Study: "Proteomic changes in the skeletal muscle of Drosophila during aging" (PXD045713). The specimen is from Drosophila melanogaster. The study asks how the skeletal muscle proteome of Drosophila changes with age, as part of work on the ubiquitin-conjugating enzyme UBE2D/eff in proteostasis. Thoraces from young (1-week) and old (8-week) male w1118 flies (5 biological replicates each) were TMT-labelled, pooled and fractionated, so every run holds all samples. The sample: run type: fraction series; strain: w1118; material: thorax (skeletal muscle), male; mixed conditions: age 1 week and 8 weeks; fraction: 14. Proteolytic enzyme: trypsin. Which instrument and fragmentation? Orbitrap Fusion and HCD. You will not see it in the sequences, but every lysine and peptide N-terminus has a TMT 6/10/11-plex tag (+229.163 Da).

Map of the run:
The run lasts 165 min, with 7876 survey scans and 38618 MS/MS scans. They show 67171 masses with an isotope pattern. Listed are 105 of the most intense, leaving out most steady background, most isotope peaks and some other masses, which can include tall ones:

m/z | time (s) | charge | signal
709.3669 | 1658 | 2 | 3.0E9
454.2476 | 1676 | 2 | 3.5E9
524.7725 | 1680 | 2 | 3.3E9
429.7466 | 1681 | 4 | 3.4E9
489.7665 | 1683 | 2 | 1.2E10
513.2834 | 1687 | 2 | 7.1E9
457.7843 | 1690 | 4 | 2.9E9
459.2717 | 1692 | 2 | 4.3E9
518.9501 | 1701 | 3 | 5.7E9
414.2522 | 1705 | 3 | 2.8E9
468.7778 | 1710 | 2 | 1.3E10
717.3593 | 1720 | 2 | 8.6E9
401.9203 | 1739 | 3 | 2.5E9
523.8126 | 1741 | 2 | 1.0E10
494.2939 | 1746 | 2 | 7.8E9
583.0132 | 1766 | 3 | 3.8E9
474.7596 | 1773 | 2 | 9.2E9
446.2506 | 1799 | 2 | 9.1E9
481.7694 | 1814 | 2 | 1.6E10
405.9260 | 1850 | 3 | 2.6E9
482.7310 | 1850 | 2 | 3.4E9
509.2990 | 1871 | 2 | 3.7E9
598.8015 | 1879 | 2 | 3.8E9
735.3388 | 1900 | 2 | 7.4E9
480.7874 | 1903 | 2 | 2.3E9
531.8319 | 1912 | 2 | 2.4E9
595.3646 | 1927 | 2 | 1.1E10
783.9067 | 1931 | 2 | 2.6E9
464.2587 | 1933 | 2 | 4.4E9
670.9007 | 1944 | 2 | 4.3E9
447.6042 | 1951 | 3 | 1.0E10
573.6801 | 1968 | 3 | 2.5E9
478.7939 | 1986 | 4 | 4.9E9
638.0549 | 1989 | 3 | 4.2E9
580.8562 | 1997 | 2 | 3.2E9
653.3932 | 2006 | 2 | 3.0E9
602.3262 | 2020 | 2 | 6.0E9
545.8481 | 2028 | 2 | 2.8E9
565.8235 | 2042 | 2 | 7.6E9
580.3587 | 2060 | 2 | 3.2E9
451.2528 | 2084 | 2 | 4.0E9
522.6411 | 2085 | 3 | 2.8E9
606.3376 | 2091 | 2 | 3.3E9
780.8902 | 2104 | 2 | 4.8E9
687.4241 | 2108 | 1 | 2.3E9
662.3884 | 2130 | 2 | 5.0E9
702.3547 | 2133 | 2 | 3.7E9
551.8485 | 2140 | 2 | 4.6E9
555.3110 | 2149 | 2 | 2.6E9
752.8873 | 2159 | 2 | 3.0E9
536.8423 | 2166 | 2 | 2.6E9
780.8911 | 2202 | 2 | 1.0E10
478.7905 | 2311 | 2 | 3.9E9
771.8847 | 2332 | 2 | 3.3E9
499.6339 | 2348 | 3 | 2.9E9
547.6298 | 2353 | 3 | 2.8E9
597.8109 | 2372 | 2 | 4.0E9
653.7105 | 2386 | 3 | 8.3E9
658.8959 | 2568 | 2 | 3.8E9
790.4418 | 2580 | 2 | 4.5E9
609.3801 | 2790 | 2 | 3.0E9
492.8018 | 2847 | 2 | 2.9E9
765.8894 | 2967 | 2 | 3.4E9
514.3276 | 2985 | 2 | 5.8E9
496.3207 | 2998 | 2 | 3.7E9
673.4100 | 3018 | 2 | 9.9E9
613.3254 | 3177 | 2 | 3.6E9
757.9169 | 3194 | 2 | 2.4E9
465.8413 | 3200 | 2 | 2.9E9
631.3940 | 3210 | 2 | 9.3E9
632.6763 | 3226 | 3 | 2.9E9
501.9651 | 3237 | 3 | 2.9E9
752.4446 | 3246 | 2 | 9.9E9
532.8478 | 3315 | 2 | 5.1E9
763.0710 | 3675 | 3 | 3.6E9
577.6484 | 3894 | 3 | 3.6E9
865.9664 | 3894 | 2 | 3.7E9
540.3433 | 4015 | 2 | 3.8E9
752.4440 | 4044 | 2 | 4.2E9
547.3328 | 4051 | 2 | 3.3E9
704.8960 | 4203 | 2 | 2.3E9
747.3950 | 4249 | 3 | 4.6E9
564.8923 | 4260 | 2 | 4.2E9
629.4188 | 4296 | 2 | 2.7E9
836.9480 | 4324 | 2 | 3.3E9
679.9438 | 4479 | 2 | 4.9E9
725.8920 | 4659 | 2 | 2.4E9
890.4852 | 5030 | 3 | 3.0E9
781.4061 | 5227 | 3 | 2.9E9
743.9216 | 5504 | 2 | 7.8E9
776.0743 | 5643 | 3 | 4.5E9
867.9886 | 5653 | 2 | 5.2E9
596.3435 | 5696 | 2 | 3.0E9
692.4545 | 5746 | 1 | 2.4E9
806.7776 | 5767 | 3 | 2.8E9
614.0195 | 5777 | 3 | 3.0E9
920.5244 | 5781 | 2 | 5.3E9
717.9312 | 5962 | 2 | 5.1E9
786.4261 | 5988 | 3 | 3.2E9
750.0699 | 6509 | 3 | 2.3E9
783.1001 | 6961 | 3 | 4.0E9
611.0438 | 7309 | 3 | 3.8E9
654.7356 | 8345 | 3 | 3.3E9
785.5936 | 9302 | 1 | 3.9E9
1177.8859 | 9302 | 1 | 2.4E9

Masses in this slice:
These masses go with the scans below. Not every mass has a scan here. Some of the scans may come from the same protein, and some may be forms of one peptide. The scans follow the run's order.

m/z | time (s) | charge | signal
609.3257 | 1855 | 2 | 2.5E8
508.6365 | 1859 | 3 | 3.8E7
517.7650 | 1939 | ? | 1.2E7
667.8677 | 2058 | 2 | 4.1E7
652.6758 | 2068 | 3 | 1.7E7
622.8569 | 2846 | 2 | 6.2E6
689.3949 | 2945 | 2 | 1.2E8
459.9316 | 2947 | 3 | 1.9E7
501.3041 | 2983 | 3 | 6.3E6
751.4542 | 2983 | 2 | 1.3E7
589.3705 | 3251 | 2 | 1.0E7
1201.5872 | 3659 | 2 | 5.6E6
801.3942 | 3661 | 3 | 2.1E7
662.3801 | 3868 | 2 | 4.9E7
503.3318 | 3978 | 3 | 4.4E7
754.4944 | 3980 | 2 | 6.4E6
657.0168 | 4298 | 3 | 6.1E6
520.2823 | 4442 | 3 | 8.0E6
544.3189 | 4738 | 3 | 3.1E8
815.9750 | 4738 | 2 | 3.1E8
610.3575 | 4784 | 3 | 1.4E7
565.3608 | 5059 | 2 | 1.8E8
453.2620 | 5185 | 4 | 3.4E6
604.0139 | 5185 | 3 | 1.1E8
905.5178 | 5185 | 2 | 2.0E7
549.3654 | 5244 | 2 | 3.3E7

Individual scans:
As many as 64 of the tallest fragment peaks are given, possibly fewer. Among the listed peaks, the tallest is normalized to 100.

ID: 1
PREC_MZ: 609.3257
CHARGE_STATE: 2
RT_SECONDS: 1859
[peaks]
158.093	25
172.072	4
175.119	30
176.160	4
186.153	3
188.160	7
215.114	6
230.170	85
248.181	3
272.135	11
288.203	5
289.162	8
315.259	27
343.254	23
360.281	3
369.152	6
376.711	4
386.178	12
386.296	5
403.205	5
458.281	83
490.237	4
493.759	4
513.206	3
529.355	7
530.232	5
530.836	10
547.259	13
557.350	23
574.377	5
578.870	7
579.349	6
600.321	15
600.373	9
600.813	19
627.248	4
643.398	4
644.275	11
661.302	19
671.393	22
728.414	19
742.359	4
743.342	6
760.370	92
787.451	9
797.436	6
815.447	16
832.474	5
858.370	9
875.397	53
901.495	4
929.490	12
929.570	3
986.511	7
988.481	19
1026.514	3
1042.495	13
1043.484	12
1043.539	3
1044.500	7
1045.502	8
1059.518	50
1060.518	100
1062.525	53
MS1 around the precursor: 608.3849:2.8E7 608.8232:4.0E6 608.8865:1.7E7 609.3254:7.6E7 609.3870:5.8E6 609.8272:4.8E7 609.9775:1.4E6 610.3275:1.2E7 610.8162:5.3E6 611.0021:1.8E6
Top hit: IDVNGSNGGR
Match probability: 99%
Source protein: MIP32353p1 (CG13422-RA, G2J5W3)
Annotation:
175.119,y1
289.162,y3
403.205,y4
490.237,y5
547.259,y6
661.302,y7
760.370,y8
875.397,y9
343.254,b1
458.281,b2
557.350,b3
671.393,b4
728.414,b5
815.447,b6
929.490,b7
986.511,b8
1043.539,b9
158.093,y1-NH3
215.114,y2-NH3
272.135,y3-NH3
386.178,y4-NH3
530.232,y6-NH3
644.275,y7-NH3
742.359,y8-H2O
743.342,y8-NH3
858.370,y9-NH3
797.436,b6-H2O
1026.514,b9-NH3
315.259,a1
529.355,a3
643.398,a4
787.451,a6
901.495,a7
600.321,precursor-H2O^2+
600.813,precursor-NH3^2+
172.072,int(NG)
230.170,cleaved tag

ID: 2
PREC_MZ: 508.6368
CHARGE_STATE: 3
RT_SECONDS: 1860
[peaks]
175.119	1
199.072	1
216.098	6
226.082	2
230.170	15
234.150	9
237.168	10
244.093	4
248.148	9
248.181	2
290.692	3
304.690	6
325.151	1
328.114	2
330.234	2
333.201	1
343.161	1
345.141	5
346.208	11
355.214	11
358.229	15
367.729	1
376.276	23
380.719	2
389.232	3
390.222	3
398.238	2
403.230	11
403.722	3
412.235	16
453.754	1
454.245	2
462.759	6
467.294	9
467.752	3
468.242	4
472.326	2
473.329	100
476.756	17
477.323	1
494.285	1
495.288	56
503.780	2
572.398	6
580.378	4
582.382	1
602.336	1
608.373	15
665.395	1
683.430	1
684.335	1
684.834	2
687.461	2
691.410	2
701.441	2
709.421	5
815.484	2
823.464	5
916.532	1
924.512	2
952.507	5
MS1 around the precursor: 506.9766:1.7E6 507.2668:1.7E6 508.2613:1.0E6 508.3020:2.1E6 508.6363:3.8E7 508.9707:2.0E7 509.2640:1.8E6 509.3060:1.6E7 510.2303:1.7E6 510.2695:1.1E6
Top hit: QHITNEVPK
Match probability: 99%
Source protein: Exportin-1 (emb, Q9TVM2)
Annotation:
376.276,y1
473.329,y2
237.168,y2^2+
572.398,y3
701.441,y4
815.484,y5
916.532,y6
358.229,b1
495.288,b2
248.148,b2^2+
608.373,b3
304.690,b3^2+
709.421,b4
355.214,b4^2+
823.464,b5
412.235,b5^2+
952.507,b6
476.756,b6^2+
683.430,y4-H2O
691.410,b4-H2O
346.208,b4-H2O^2+
403.230,b5-H2O^2+
403.722,b5-NH3^2+
467.752,b6-H2O^2+
468.242,b6-NH3^2+
330.234,a1
467.294,a2
580.378,a3
924.512,a6
216.098,int(TN)
226.082,int(NE-H2O)
244.093,int(NE)
325.151,int(NEV-H2O)
343.161,int(NEV)
345.141,int(TNE)
230.170,cleaved tag

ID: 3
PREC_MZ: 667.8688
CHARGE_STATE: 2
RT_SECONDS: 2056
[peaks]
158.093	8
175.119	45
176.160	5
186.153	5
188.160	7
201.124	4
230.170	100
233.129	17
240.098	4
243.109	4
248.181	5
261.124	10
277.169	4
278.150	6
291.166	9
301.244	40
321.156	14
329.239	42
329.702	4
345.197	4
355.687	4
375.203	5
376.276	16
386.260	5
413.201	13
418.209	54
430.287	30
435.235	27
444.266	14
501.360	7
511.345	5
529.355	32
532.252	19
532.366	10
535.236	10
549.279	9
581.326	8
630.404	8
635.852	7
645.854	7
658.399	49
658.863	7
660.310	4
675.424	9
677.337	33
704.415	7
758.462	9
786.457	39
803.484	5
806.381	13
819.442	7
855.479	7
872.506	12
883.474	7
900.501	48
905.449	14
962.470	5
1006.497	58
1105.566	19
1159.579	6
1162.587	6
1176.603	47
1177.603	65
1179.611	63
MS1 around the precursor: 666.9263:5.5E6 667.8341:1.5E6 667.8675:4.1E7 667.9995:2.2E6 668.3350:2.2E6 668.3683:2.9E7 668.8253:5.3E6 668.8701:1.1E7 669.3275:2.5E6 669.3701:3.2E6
Top hit: VTVEQNPYR
Match probability: 99%
Source protein: Neuromusculin, isoform E (nrm, M9NE05)
Annotation:
175.119,y1
435.235,y3
549.279,y4
677.337,y5
806.381,y6
905.449,y7
1006.497,y8
329.239,b1
430.287,b2
529.355,b3
658.399,b4
786.457,b5
900.501,b6
158.093,y1-NH3
321.156,y2-NH3
418.209,y3-NH3
532.252,y4-NH3
660.310,y5-NH3
511.345,b3-H2O
883.474,b6-NH3
301.244,a1
501.360,a3
630.404,a4
758.462,a5
872.506,a6
658.863,precursor-H2O^2+
201.124,int(TV)
233.129,int(PY-CO)
243.109,int(QN)
261.124,int(PY)
230.170,cleaved tag

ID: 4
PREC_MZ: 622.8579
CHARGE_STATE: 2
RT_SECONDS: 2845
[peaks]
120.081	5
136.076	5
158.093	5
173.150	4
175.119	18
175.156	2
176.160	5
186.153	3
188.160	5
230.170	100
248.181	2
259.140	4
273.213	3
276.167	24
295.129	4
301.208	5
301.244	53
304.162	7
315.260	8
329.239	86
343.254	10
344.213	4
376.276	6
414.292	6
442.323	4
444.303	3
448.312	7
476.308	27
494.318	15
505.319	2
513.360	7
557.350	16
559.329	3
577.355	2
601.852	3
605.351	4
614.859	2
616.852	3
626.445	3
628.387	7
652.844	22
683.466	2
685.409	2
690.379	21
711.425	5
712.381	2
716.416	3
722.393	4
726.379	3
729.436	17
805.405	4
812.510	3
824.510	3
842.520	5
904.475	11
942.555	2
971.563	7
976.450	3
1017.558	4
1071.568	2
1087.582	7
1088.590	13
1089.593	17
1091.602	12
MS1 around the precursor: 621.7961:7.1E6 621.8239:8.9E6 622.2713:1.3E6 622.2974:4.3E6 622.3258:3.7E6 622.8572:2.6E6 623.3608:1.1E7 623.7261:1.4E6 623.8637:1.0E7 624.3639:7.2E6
Top hit: ALVLGEEER
Match probability: 90%
Source protein: Out at first protein (oaf, Q9NLA6)
Annotation:
175.119,y1
304.162,y2
301.208,b1
414.292,b2
513.360,b3
626.445,b4
683.466,b5
812.510,b6
158.093,y1-NH3
273.213,a1
230.170,cleaved tag

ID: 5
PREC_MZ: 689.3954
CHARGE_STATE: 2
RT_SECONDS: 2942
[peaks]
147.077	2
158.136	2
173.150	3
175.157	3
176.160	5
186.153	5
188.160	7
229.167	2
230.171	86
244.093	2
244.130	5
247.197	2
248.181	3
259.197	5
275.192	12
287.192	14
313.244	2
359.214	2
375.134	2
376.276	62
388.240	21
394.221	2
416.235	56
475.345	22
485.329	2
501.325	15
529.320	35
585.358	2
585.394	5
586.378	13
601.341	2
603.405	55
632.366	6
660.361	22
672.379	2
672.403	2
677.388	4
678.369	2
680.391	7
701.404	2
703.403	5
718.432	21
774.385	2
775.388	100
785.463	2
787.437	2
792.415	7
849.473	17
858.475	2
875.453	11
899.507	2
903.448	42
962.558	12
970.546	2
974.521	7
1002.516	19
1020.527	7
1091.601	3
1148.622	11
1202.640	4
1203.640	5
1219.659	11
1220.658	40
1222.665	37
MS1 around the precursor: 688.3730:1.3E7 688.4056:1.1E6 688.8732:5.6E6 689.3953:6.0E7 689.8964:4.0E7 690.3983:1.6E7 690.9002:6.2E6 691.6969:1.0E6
Top hit: GELMDQVK
Match probability: 99%
Source protein: Mitochondrial import inner membrane translocase subunit (Dmel\CG34132, Q0E8V7)
Annotation:
376.276,y1
475.345,y2
603.405,y3
718.432,y4
849.473,y5
962.558,y6
1091.601,y7
287.192,b1
416.235,b2
529.320,b3
660.361,b4
775.388,b5
903.448,b6
1002.516,b7
585.394,y3-H2O
586.378,y3-NH3
701.404,y4-NH3
259.197,a1
388.240,a2
501.325,a3
632.366,a4
875.453,a6
974.521,a7
680.391,precursor-H2O^2+
244.093,int(DQ)
375.134,int(MDQ)
230.171,cleaved tag

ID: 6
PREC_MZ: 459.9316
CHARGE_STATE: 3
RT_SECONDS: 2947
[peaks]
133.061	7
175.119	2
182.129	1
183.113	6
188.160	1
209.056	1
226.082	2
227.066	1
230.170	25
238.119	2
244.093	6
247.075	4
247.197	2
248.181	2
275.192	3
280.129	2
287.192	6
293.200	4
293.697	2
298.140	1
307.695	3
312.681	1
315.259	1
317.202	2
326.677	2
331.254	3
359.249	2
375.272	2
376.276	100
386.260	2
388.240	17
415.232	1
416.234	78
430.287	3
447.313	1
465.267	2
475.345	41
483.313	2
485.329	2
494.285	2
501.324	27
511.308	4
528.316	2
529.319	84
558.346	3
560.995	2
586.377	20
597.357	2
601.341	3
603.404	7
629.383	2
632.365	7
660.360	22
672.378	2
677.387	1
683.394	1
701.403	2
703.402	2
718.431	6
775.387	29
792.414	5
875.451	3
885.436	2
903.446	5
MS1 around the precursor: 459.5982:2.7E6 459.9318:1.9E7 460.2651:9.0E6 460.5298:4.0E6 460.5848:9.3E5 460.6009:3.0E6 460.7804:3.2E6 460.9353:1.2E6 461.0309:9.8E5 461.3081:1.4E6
The same neutral mass as scan 5, at another charge and at about the same time. Shared peaks include that scan's b3, b4, b5, b6, y1, y2, y3 and y4.
Top hit: GELMDQVK
Match probability: 99%
Source protein: Mitochondrial import inner membrane translocase subunit (Dmel\CG34132, Q0E8V7)
Annotation:
376.276,y1
475.345,y2
603.404,y3
718.431,y4
287.192,b1
416.234,b2
529.319,b3
660.360,b4
775.387,b5
903.446,b6
359.249,y1-NH3
586.377,y3-NH3
701.403,y4-NH3
511.308,b3-H2O
885.436,b6-H2O
388.240,a2
501.324,a3
632.365,a4
875.451,a6
244.093,int(DQ)
247.075,int(MD)
230.170,cleaved tag

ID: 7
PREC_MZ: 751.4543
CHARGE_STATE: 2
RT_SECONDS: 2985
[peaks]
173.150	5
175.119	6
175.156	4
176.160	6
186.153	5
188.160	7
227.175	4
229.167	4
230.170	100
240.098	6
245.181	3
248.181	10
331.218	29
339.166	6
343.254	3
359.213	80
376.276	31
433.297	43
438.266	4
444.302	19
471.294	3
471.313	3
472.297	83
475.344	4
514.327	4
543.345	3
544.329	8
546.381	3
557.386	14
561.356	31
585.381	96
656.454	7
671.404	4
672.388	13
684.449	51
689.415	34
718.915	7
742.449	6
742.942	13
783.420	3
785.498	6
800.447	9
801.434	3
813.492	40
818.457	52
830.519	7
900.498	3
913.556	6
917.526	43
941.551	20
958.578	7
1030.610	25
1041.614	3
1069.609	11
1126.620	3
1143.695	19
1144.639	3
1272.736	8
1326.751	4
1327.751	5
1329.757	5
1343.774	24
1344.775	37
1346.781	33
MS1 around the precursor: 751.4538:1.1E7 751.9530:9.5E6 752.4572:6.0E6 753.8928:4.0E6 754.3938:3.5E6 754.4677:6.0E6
Top hit: ELLVEQQGK
Match probability: 99%
Source protein: GH11143p (Dci, Q8MR61)
Annotation:
376.276,y1
433.297,y2
561.356,y3
689.415,y4
818.457,y5
917.526,y6
1030.610,y7
1143.695,y8
359.213,b1
472.297,b2
585.381,b3
684.449,b4
813.492,b5
941.551,b6
1069.609,b7
1126.620,b8
543.345,y3-H2O
544.329,y3-NH3
671.404,y4-H2O
672.388,y4-NH3
800.447,y5-H2O
801.434,y5-NH3
900.498,y6-NH3
331.218,a1
444.302,a2
557.386,a3
656.454,a4
785.498,a5
913.556,a6
1041.614,a7
742.449,precursor-H2O^2+
742.942,precursor-NH3^2+
227.175,int(LL)
230.170,cleaved tag

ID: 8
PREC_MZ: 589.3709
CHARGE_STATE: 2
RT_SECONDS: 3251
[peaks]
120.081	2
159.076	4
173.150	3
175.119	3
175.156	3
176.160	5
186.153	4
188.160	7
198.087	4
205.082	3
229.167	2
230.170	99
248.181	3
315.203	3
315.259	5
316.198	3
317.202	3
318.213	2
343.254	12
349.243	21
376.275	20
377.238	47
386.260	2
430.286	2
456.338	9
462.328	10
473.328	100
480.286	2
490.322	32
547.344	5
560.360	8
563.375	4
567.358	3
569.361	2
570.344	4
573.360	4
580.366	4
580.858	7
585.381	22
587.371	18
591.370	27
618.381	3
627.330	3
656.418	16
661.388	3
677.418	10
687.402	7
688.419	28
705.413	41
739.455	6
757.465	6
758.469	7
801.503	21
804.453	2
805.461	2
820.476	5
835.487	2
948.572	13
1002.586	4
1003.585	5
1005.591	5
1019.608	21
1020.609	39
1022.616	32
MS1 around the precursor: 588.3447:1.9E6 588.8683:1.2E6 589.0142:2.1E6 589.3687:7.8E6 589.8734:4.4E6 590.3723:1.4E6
Top hit: FIGSAPK
Match probability: 85%
Other candidates: FIGASPK 10%
These differ by one swap of neighbours.
Source protein: Neuromusculin, isoform E (nrm, M9NE05)
Annotation (best match):
376.275,y1
473.328,y2
688.419,y5
801.503,y6
377.238,b1
490.322,b2
547.344,b3
705.413,b5
687.402,b5-H2O
349.243,a1
462.328,a2
677.418,a5
580.366,precursor-H2O^2+
580.858,precursor-NH3^2+
159.076,int(SA)
120.081,Imm-F
230.170,cleaved tag

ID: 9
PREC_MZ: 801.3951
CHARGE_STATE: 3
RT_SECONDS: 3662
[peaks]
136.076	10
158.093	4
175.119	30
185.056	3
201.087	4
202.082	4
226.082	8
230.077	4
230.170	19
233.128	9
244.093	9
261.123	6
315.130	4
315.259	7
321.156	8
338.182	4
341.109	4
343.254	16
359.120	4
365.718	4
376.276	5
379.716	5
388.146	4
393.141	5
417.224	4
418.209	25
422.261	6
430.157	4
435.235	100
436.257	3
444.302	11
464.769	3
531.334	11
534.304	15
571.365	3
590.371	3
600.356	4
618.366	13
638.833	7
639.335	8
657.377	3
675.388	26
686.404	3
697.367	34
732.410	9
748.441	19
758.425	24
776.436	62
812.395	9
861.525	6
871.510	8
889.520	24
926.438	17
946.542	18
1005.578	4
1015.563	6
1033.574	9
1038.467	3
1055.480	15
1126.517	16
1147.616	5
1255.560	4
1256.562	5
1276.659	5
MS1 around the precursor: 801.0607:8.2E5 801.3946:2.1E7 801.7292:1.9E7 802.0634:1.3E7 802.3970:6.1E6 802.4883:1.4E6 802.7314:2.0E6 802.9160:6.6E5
Top hit: LTSSGTLGSNEAENDYVPYR
Match probability: 99%
Source protein: Transcription termination factor, mitochondrial (mTTF, Q9V3F3)
Annotation:
175.119,y1
338.182,y2
435.235,y3
534.304,y4
697.367,y5
812.395,y6
926.438,y7
1055.480,y8
1126.517,y9
1255.560,y10
343.254,b1
444.302,b2
531.334,b3
618.366,b4
675.388,b5
776.436,b6
889.520,b7
946.542,b8
1033.574,b9
1147.616,b10
1276.659,b11
158.093,y1-NH3
321.156,y2-NH3
417.224,y3-H2O
418.209,y3-NH3
600.356,b4-H2O
657.377,b5-H2O
758.425,b6-H2O
871.510,b7-H2O
1015.563,b9-H2O
315.259,a1
590.371,a4
748.441,a6
861.525,a7
1005.578,a9
201.087,int(EA)
202.082,int(SN)
226.082,int(NE-H2O)
230.077,int(ND)
233.128,int(PY-CO)
244.093,int(NE)
261.123,int(PY)
315.130,int(NEA)
341.109,int(END-H2O)
359.120,int(END)
388.146,int(GSNE)
393.141,int(NDY)
430.157,int(AEND)
136.076,Imm-Y
230.170,cleaved tag
1256.562,y10 13C

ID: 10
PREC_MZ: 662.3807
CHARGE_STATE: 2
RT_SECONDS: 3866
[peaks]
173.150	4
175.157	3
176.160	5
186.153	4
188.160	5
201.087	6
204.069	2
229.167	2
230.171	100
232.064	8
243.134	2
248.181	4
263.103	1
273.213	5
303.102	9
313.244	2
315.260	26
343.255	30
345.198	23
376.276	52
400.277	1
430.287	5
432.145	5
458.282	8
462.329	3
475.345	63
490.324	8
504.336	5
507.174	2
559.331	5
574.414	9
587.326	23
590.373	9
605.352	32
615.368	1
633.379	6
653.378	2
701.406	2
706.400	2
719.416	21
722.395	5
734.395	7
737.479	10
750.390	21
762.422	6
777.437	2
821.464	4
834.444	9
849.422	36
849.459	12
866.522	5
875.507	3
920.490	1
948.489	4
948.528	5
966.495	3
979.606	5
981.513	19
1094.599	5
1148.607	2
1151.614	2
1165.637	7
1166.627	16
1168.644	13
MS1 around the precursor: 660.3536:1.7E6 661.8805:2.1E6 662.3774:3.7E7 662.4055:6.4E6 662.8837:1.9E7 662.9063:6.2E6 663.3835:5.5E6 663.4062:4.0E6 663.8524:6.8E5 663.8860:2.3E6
Top hit: IFDEDVK
Match probability: 99%
Source protein: Solute carrier organic anion transporter family member (Oatp58Dc, Q9W269)
Annotation:
376.276,y1
475.345,y2
590.373,y3
719.416,y4
834.444,y5
981.513,y6
343.255,b1
490.324,b2
605.352,b3
734.395,b4
849.422,b5
948.489,b6
701.406,y4-H2O
315.260,a1
462.329,a2
706.400,a4
920.490,a6
653.378,precursor-H2O^2+
263.103,int(FD)
507.174,int(FDED)
230.171,cleaved tag

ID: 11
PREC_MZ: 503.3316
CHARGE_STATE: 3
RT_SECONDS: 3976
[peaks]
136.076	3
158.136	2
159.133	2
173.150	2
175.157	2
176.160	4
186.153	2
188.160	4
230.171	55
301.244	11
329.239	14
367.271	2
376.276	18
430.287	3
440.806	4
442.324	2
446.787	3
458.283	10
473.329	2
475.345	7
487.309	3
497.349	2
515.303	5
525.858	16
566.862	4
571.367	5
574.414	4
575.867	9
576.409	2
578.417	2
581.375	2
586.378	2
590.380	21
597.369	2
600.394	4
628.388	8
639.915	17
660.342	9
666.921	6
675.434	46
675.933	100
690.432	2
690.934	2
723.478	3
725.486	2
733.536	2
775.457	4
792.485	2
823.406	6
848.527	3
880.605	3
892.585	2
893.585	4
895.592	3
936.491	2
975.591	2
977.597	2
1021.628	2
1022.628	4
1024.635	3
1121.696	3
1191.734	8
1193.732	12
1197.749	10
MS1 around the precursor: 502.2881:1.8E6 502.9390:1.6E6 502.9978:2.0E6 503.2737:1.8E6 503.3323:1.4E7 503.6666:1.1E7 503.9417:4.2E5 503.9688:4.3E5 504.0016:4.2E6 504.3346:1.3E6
Top hit: VIDAFKK
Match probability: 98%
Source protein: GEO04547p1 (BcDNA:HL08157, Q9W3A0)
Annotation:
376.276,y1
733.536,y2
367.271,y2^2+
880.605,y3
440.806,y3^2+
590.380,y6^2+
329.239,b1
442.324,b2
628.388,b4
775.457,b5
566.862,b6^2+
581.375,y6-H2O^2+
301.244,a1
600.394,a4
230.171,cleaved tag

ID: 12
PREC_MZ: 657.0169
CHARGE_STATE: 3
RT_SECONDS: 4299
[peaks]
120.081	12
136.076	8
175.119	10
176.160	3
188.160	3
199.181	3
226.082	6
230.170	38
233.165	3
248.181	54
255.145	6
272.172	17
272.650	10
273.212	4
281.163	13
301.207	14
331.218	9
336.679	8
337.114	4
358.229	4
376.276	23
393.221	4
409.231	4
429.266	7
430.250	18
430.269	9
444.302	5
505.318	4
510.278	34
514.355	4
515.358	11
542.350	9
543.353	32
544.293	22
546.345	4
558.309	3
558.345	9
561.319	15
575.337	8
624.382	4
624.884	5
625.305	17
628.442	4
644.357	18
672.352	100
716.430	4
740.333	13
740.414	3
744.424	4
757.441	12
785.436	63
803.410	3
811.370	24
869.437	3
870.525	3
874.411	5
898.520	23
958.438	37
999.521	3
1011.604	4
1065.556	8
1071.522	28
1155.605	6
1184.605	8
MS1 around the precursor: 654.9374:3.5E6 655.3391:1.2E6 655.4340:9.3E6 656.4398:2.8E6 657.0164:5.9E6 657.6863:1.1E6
Top hit: AENQLIIFADDTHPR
Match probability: 99%
Source protein: Splicing factor 3B subunit 3 (Sf3b3, Q9W0M7)
Annotation:
175.119,y1
272.172,y2
409.231,y3
510.278,y4
625.305,y5
740.333,y6
811.370,y7
958.438,y8
1071.522,y9
1184.605,y10
301.207,b1
430.250,b2
544.293,b3
672.352,b4
785.436,b5
898.520,b6
1011.604,b7
255.145,y2-NH3
273.212,a1
644.357,a4
757.441,a5
870.525,a6
120.081,Imm-F
230.170,cleaved tag

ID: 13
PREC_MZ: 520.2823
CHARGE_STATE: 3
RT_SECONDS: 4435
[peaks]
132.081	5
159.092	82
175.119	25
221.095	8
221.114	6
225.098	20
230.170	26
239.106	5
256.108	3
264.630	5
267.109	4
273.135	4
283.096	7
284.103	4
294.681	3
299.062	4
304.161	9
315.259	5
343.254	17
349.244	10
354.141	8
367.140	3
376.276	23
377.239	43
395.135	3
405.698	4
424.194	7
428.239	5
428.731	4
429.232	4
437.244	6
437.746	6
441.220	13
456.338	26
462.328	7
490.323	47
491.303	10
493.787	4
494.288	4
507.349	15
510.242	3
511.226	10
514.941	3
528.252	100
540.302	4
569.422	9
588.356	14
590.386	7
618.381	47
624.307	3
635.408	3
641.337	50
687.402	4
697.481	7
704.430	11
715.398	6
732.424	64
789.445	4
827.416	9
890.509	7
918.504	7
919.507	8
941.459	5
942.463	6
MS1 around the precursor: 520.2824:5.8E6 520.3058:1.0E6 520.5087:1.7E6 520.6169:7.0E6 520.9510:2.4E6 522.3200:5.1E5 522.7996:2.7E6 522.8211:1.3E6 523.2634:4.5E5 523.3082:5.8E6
Top hit: FLQNWISHER
Match probability: 99%
Source protein: Transcription termination factor, mitochondrial (mTTF, Q9V3F3)
Annotation:
175.119,y1
304.161,y2
441.220,y3
221.114,y3^2+
528.252,y4
264.630,y4^2+
641.337,y5
827.416,y6
941.459,y7
377.239,b1
490.323,b2
618.381,b3
732.424,b4
918.504,b5
424.194,y3-NH3
510.242,y4-H2O
511.226,y4-NH3
624.307,y5-NH3
405.698,y6-NH3^2+
715.398,b4-NH3
349.244,a1
462.328,a2
590.386,a3
704.430,a4
890.509,a5
225.098,int(SH)
267.109,int(HE)
354.141,int(SHE)
159.092,Imm-W
230.170,cleaved tag

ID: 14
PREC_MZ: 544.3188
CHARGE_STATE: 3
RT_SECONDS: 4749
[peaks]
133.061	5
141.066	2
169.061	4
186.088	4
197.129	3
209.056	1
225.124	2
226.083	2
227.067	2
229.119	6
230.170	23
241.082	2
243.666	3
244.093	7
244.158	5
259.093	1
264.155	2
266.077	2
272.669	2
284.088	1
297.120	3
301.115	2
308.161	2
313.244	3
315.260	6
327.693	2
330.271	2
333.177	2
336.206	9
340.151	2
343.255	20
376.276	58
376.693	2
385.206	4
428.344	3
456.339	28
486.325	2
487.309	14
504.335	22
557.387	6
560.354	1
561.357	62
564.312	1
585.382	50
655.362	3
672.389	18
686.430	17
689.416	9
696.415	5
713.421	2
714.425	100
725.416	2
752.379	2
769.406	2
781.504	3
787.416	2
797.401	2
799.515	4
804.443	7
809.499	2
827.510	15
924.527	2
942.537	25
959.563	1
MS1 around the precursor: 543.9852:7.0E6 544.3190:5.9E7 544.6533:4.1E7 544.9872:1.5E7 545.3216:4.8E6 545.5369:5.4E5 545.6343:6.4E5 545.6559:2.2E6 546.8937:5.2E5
Top hit: LLEELDQGQK
Match probability: 99%
Source protein: GEO06356p1 (Uev1A, Q9VRL1)
Annotation:
376.276,y1
504.335,y2
561.357,y3
689.416,y4
804.443,y5
343.255,b1
456.339,b2
585.382,b3
714.425,b4
827.510,b5
942.537,b6
486.325,y2-H2O
487.309,y2-NH3
244.158,y2-NH3^2+
272.669,y3-NH3^2+
672.389,y4-NH3
787.416,y5-NH3
696.415,b4-H2O
809.499,b5-H2O
924.527,b6-H2O
315.260,a1
428.344,a2
557.387,a3
686.430,a4
799.515,a5
186.088,int(QG)
229.119,int(LD)
241.082,int(EE-H2O)
244.093,int(DQ)
259.093,int(EE)
301.115,int(DQG)
230.170,cleaved tag

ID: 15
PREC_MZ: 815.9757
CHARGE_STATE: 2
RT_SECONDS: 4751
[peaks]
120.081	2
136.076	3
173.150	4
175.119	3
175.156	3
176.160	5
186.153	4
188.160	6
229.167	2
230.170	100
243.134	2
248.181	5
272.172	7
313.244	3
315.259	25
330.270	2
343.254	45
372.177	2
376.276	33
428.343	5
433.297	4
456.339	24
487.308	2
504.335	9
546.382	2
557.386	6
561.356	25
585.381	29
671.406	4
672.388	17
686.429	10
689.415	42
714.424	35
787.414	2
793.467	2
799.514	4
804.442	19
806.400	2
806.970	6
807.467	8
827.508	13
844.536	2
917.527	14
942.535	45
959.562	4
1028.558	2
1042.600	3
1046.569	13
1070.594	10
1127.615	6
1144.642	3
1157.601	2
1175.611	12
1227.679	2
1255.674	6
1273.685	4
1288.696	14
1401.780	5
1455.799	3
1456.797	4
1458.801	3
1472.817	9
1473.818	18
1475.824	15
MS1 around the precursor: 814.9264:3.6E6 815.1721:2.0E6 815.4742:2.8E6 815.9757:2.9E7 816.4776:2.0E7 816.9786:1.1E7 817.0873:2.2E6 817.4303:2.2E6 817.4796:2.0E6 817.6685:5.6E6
The same neutral mass as scan 14, at another charge and at about the same time. Shared peaks include that scan's b4, b5, b6, y1, y2, y3, y4 and y5.
Top hit: LLEELDQGQK
Match probability: 99%
Source protein: GEO06356p1 (Uev1A, Q9VRL1)
Annotation:
376.276,y1
504.335,y2
561.356,y3
689.415,y4
804.442,y5
917.527,y6
1046.569,y7
1175.611,y8
1288.696,y9
343.254,b1
456.339,b2
585.381,b3
714.424,b4
827.508,b5
942.535,b6
1070.594,b7
1127.615,b8
1255.674,b9
487.308,y2-NH3
671.406,y4-H2O
672.388,y4-NH3
787.414,y5-NH3
1028.558,y7-H2O
1157.601,y8-H2O
315.259,a1
428.343,a2
557.386,a3
686.429,a4
799.514,a5
1042.600,a7
1227.679,a9
806.970,precursor-H2O^2+
807.467,precursor-NH3^2+
243.134,int(LE)
372.177,int(LEE)
230.170,cleaved tag

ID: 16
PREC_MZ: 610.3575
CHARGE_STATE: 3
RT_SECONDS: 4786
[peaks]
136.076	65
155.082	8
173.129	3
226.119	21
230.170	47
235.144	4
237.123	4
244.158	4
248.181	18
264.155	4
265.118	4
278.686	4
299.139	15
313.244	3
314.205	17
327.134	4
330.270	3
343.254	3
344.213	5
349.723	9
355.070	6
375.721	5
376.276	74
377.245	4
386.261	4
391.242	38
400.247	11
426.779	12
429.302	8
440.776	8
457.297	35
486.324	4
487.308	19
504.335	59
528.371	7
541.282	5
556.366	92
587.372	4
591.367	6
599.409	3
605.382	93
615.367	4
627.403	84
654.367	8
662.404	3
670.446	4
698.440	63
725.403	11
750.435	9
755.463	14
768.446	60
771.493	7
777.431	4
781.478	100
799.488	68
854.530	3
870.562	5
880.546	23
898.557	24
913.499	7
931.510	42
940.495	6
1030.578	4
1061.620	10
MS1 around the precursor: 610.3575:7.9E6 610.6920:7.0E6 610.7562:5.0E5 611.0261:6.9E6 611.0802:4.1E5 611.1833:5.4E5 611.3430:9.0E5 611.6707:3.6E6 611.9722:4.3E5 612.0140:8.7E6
Top hit: GGLVAATVYYTQK
Match probability: 99%
Source protein: MICOS complex subunit MIC13 homolog QIL1 (QIL1, Q9VVH3)
Annotation:
376.276,y1
504.335,y2
605.382,y3
768.446,y4
931.510,y5
1030.578,y6
344.213,b2
457.297,b3
556.366,b4
627.403,b5
698.440,b6
799.488,b7
898.557,b8
1061.620,b9
486.324,y2-H2O
487.308,y2-NH3
244.158,y2-NH3^2+
587.372,y3-H2O
750.435,y4-H2O
375.721,y4-H2O^2+
913.499,y5-H2O
781.478,b7-H2O
880.546,b8-H2O
429.302,a3
528.371,a4
599.409,a5
670.446,a6
771.493,a7
870.562,a8
237.123,int(YT-CO)
265.118,int(YT)
299.139,int(YY-CO)
327.134,int(YY)
136.076,Imm-Y
230.170,cleaved tag

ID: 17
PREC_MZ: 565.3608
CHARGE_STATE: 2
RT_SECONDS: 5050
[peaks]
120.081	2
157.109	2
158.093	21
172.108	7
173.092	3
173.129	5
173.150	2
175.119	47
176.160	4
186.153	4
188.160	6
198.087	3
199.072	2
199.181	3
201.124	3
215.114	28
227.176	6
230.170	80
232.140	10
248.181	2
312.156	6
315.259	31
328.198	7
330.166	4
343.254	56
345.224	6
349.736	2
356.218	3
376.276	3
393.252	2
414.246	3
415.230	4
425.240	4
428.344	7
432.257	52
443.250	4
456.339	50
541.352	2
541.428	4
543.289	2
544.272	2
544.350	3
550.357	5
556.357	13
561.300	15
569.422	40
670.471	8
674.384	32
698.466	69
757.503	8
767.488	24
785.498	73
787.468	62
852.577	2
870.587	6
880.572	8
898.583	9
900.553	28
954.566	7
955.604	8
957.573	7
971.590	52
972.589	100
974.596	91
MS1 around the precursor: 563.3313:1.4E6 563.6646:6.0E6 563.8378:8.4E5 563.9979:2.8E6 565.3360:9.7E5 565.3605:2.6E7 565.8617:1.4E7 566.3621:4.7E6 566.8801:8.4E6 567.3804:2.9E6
Top hit: LLLESIGR
Match probability: 99%
Source protein: Neuromusculin, isoform E (nrm, M9NE05)
Annotation:
175.119,y1
232.140,y2
345.224,y3
432.257,y4
561.300,y5
674.384,y6
787.468,y7
343.254,b1
456.339,b2
569.422,b3
698.466,b4
785.498,b5
898.583,b6
955.604,b7
157.109,y1-H2O
158.093,y1-NH3
215.114,y2-NH3
328.198,y3-NH3
414.246,y4-H2O
415.230,y4-NH3
543.289,y5-H2O
544.272,y5-NH3
767.488,b5-H2O
880.572,b6-H2O
315.259,a1
428.344,a2
541.428,a3
670.471,a4
757.503,a5
870.587,a6
556.357,precursor-H2O^2+
173.129,int(SI-CO)
199.181,int(LL-CO)
201.124,int(SI)
227.176,int(LL)
312.156,int(LES-H2O)
330.166,int(LES)
356.218,int(LLE)
443.250,int(LLES)
230.170,cleaved tag

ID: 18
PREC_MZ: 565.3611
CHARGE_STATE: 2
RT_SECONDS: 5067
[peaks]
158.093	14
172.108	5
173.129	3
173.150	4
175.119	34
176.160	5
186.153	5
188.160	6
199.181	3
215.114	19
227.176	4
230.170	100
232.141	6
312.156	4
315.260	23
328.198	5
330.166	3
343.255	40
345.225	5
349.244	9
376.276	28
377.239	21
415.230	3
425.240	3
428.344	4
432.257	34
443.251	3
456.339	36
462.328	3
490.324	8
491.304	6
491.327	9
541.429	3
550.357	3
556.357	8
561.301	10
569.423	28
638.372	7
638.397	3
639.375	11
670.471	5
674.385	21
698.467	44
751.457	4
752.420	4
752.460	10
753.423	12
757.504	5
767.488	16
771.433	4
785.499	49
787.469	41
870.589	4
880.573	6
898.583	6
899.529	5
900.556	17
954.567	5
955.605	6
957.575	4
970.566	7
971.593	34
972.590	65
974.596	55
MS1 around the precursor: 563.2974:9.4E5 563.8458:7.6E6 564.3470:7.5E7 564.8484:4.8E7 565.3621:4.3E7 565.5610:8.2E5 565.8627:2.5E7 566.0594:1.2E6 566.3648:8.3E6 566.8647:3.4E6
The same precursor as scan 17 and at about the same time. Recurring here: that scan's b7, y1, y2, y3, y4, y5, y6 and y7.
Top hit: LLLESIGR
Match probability: 99%
Source protein: Neuromusculin, isoform E (nrm, M9NE05)
Annotation:
175.119,y1
232.141,y2
345.225,y3
432.257,y4
561.301,y5
674.385,y6
787.469,y7
343.255,b1
456.339,b2
569.423,b3
698.467,b4
785.499,b5
898.583,b6
955.605,b7
158.093,y1-NH3
215.114,y2-NH3
328.198,y3-NH3
415.230,y4-NH3
767.488,b5-H2O
880.573,b6-H2O
315.260,a1
428.344,a2
541.429,a3
670.471,a4
757.504,a5
870.589,a6
556.357,precursor-H2O^2+
199.181,int(LL-CO)
227.176,int(LL)
312.156,int(LES-H2O)
330.166,int(LES)
443.251,int(LLES)
230.170,cleaved tag

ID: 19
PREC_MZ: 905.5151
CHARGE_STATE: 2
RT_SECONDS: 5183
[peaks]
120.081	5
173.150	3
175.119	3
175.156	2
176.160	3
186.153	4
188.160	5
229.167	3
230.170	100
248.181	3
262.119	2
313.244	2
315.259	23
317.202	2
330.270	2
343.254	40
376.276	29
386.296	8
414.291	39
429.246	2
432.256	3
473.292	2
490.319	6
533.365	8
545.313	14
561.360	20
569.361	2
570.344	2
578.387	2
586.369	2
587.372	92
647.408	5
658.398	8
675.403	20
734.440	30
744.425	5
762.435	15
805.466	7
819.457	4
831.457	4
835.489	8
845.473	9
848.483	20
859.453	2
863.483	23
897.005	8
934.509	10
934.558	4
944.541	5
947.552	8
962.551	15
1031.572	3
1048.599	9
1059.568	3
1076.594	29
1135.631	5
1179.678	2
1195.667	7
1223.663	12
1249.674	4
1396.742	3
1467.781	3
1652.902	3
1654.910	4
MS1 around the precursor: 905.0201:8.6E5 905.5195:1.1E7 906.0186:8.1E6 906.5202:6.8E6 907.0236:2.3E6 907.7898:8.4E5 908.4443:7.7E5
Top hit: LAFNSTVNFPNK
Match probability: 99%
Source protein: Mitochondrial-processing peptidase subunit alpha (Mppa, Q7K3W2)
Annotation:
376.276,y1
490.319,y2
587.372,y3
734.440,y4
848.483,y5
947.552,y6
1048.599,y7
1135.631,y8
1249.674,y9
1396.742,y10
1467.781,y11
343.254,b1
414.291,b2
561.360,b3
675.403,b4
762.435,b5
863.483,b6
962.551,b7
1076.594,b8
1223.663,b9
473.292,y2-NH3
569.361,y3-H2O
570.344,y3-NH3
831.457,y5-NH3
1031.572,y7-NH3
744.425,b5-H2O
845.473,b6-H2O
944.541,b7-H2O
1059.568,b8-NH3
315.259,a1
386.296,a2
533.365,a3
647.408,a4
835.489,a6
934.558,a7
1195.667,a9
897.005,precursor-NH3^2+
262.119,int(FN)
120.081,Imm-F
230.170,cleaved tag

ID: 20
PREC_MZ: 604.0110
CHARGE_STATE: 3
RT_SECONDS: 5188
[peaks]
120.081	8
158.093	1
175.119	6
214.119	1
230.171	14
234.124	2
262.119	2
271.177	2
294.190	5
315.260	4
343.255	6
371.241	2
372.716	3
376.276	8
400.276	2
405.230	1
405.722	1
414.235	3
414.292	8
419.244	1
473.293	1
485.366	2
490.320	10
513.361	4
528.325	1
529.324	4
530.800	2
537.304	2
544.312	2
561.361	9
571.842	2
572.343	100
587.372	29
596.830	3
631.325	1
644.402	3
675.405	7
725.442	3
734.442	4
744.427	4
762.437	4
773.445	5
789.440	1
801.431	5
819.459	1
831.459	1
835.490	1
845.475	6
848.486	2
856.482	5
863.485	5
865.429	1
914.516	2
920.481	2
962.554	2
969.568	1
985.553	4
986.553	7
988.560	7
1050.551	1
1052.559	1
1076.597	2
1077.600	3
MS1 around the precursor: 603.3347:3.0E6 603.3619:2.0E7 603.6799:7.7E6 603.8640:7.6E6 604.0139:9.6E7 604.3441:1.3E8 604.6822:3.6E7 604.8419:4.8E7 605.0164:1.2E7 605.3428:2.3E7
Same neutral mass as scan 19, at another charge and at about the same time. The peaks in common include that scan's b6, b7, b8, y1, y2, y3, y4 and y5.
Top hit: LAFNSTVNFPNK
Match probability: 99%
Source protein: Mitochondrial-processing peptidase subunit alpha (Mppa, Q7K3W2)
Annotation:
376.276,y1
490.320,y2
587.372,y3
294.190,y3^2+
734.442,y4
848.486,y5
343.255,b1
414.292,b2
561.361,b3
675.405,b4
762.437,b5
863.485,b6
962.554,b7
1076.597,b8
473.293,y2-NH3
831.459,y5-NH3
744.427,b5-H2O
845.475,b6-H2O
315.260,a1
835.490,a6
120.081,Imm-F
230.171,cleaved tag
1077.600,b8 13C
Further peaks fit a co-eluting peptide: LGLM[Oxidation]EMIR (2+, m/z 604.34): y1 175.119, b2 400.276, y3 419.244, b3 513.361, b5 789.440, y7 865.429, b6 920.481

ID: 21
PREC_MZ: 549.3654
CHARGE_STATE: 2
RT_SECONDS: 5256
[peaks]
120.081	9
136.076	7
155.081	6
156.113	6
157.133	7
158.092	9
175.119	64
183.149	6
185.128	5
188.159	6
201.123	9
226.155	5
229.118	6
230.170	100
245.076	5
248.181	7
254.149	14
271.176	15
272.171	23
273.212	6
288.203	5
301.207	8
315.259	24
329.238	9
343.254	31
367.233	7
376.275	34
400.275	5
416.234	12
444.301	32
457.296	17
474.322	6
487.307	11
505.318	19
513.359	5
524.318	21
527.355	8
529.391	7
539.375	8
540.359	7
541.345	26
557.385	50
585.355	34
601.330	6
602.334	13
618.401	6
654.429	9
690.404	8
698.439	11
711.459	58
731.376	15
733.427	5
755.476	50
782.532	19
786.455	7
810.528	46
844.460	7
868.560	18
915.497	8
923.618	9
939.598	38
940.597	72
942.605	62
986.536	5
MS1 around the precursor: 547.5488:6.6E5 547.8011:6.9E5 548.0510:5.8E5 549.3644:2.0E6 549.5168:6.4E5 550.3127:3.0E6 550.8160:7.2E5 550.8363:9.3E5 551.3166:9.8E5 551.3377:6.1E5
Top hit: ITLPGVLR
Match probability: 99%
Source protein: H/ACA ribonucleoprotein complex subunit 4 (Nop60B, O44081)
Annotation:
175.119,y1
288.203,y2
541.345,y5
271.176,y5^2+
755.476,y7
343.254,b1
444.301,b2
557.385,b3
711.459,b5
810.528,b6
923.618,b7
158.092,y1-NH3
524.318,y5-NH3
539.375,b3-H2O
315.259,a1
529.391,a3
782.532,a6
540.359,precursor-H2O^2+
155.081,int(PG)
254.149,int(PGV)
367.233,int(LPGV)
230.170,cleaved tag

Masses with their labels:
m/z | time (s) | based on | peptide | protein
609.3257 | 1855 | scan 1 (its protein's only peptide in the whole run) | IDVNGSNGGR | MIP32353p1 (G2J5W3) (rests on one peptide)
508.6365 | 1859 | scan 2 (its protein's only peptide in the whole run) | QHITNEVPK | emb (rests on one peptide)
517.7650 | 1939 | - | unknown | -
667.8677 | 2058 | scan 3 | VTVEQNPYR | nrm
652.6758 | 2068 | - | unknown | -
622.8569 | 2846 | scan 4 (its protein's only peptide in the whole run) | ALVLGEEER | oaf (rests on one peptide)
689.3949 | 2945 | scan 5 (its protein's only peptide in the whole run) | GELMDQVK | Mitochondrial import inner membrane translocase subunit (Q0E8V7) (rests on one peptide)
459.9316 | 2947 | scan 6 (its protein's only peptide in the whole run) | GELMDQVK | Mitochondrial import inner membrane translocase subunit (Q0E8V7) (rests on one peptide)
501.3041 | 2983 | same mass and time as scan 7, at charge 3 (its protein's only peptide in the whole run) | ELLVEQQGK | Dci (rests on one peptide)
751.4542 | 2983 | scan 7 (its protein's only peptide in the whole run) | ELLVEQQGK | Dci (rests on one peptide)
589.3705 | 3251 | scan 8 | FIGSAPK | nrm
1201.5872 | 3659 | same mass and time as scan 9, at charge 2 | LTSSGTLGSNEAENDYVPYR | mTTF
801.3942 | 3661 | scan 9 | LTSSGTLGSNEAENDYVPYR | mTTF
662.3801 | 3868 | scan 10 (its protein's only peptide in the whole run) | IFDEDVK | Oatp58Dc (rests on one peptide)
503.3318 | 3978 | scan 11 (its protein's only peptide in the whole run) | VIDAFKK | GEO04547p1 (Q9W3A0) (rests on one peptide)
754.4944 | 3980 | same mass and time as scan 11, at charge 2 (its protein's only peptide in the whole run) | VIDAFKK | GEO04547p1 (Q9W3A0) (rests on one peptide)
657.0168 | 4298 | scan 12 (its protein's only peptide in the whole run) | AENQLIIFADDTHPR | Sf3b3 (rests on one peptide)
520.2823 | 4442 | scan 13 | FLQNWISHER | mTTF
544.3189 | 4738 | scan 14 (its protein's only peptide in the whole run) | LLEELDQGQK | Uev1A (rests on one peptide)
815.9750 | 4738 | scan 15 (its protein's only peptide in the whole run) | LLEELDQGQK | Uev1A (rests on one peptide)
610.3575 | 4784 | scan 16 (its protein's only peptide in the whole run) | GGLVAATVYYTQK | QIL1 (rests on one peptide)
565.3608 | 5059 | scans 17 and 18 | LLLESIGR | nrm
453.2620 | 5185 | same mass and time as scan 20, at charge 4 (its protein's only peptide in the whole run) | LAFNSTVNFPNK | Mppa (rests on one peptide)
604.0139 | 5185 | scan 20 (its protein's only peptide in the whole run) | LAFNSTVNFPNK | Mppa (rests on one peptide)
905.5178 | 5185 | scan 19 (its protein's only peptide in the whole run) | LAFNSTVNFPNK | Mppa (rests on one peptide)
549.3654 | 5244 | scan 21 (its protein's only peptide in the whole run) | ITLPGVLR | Nop60B (rests on one peptide)

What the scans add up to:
- Scans 3, 8, 17 and 18: 3 peptides of Neuromusculin, isoform E (nrm, M9NE05). These scans cover residues 104-112, 542-549 and 1052-1058 of its 2192 residues.
- Scans 9 and 13: 2 peptides of Transcription termination factor, mitochondrial (mTTF, Q9V3F3). These scans cover residues 44-63 and 393-402 of its 410 residues.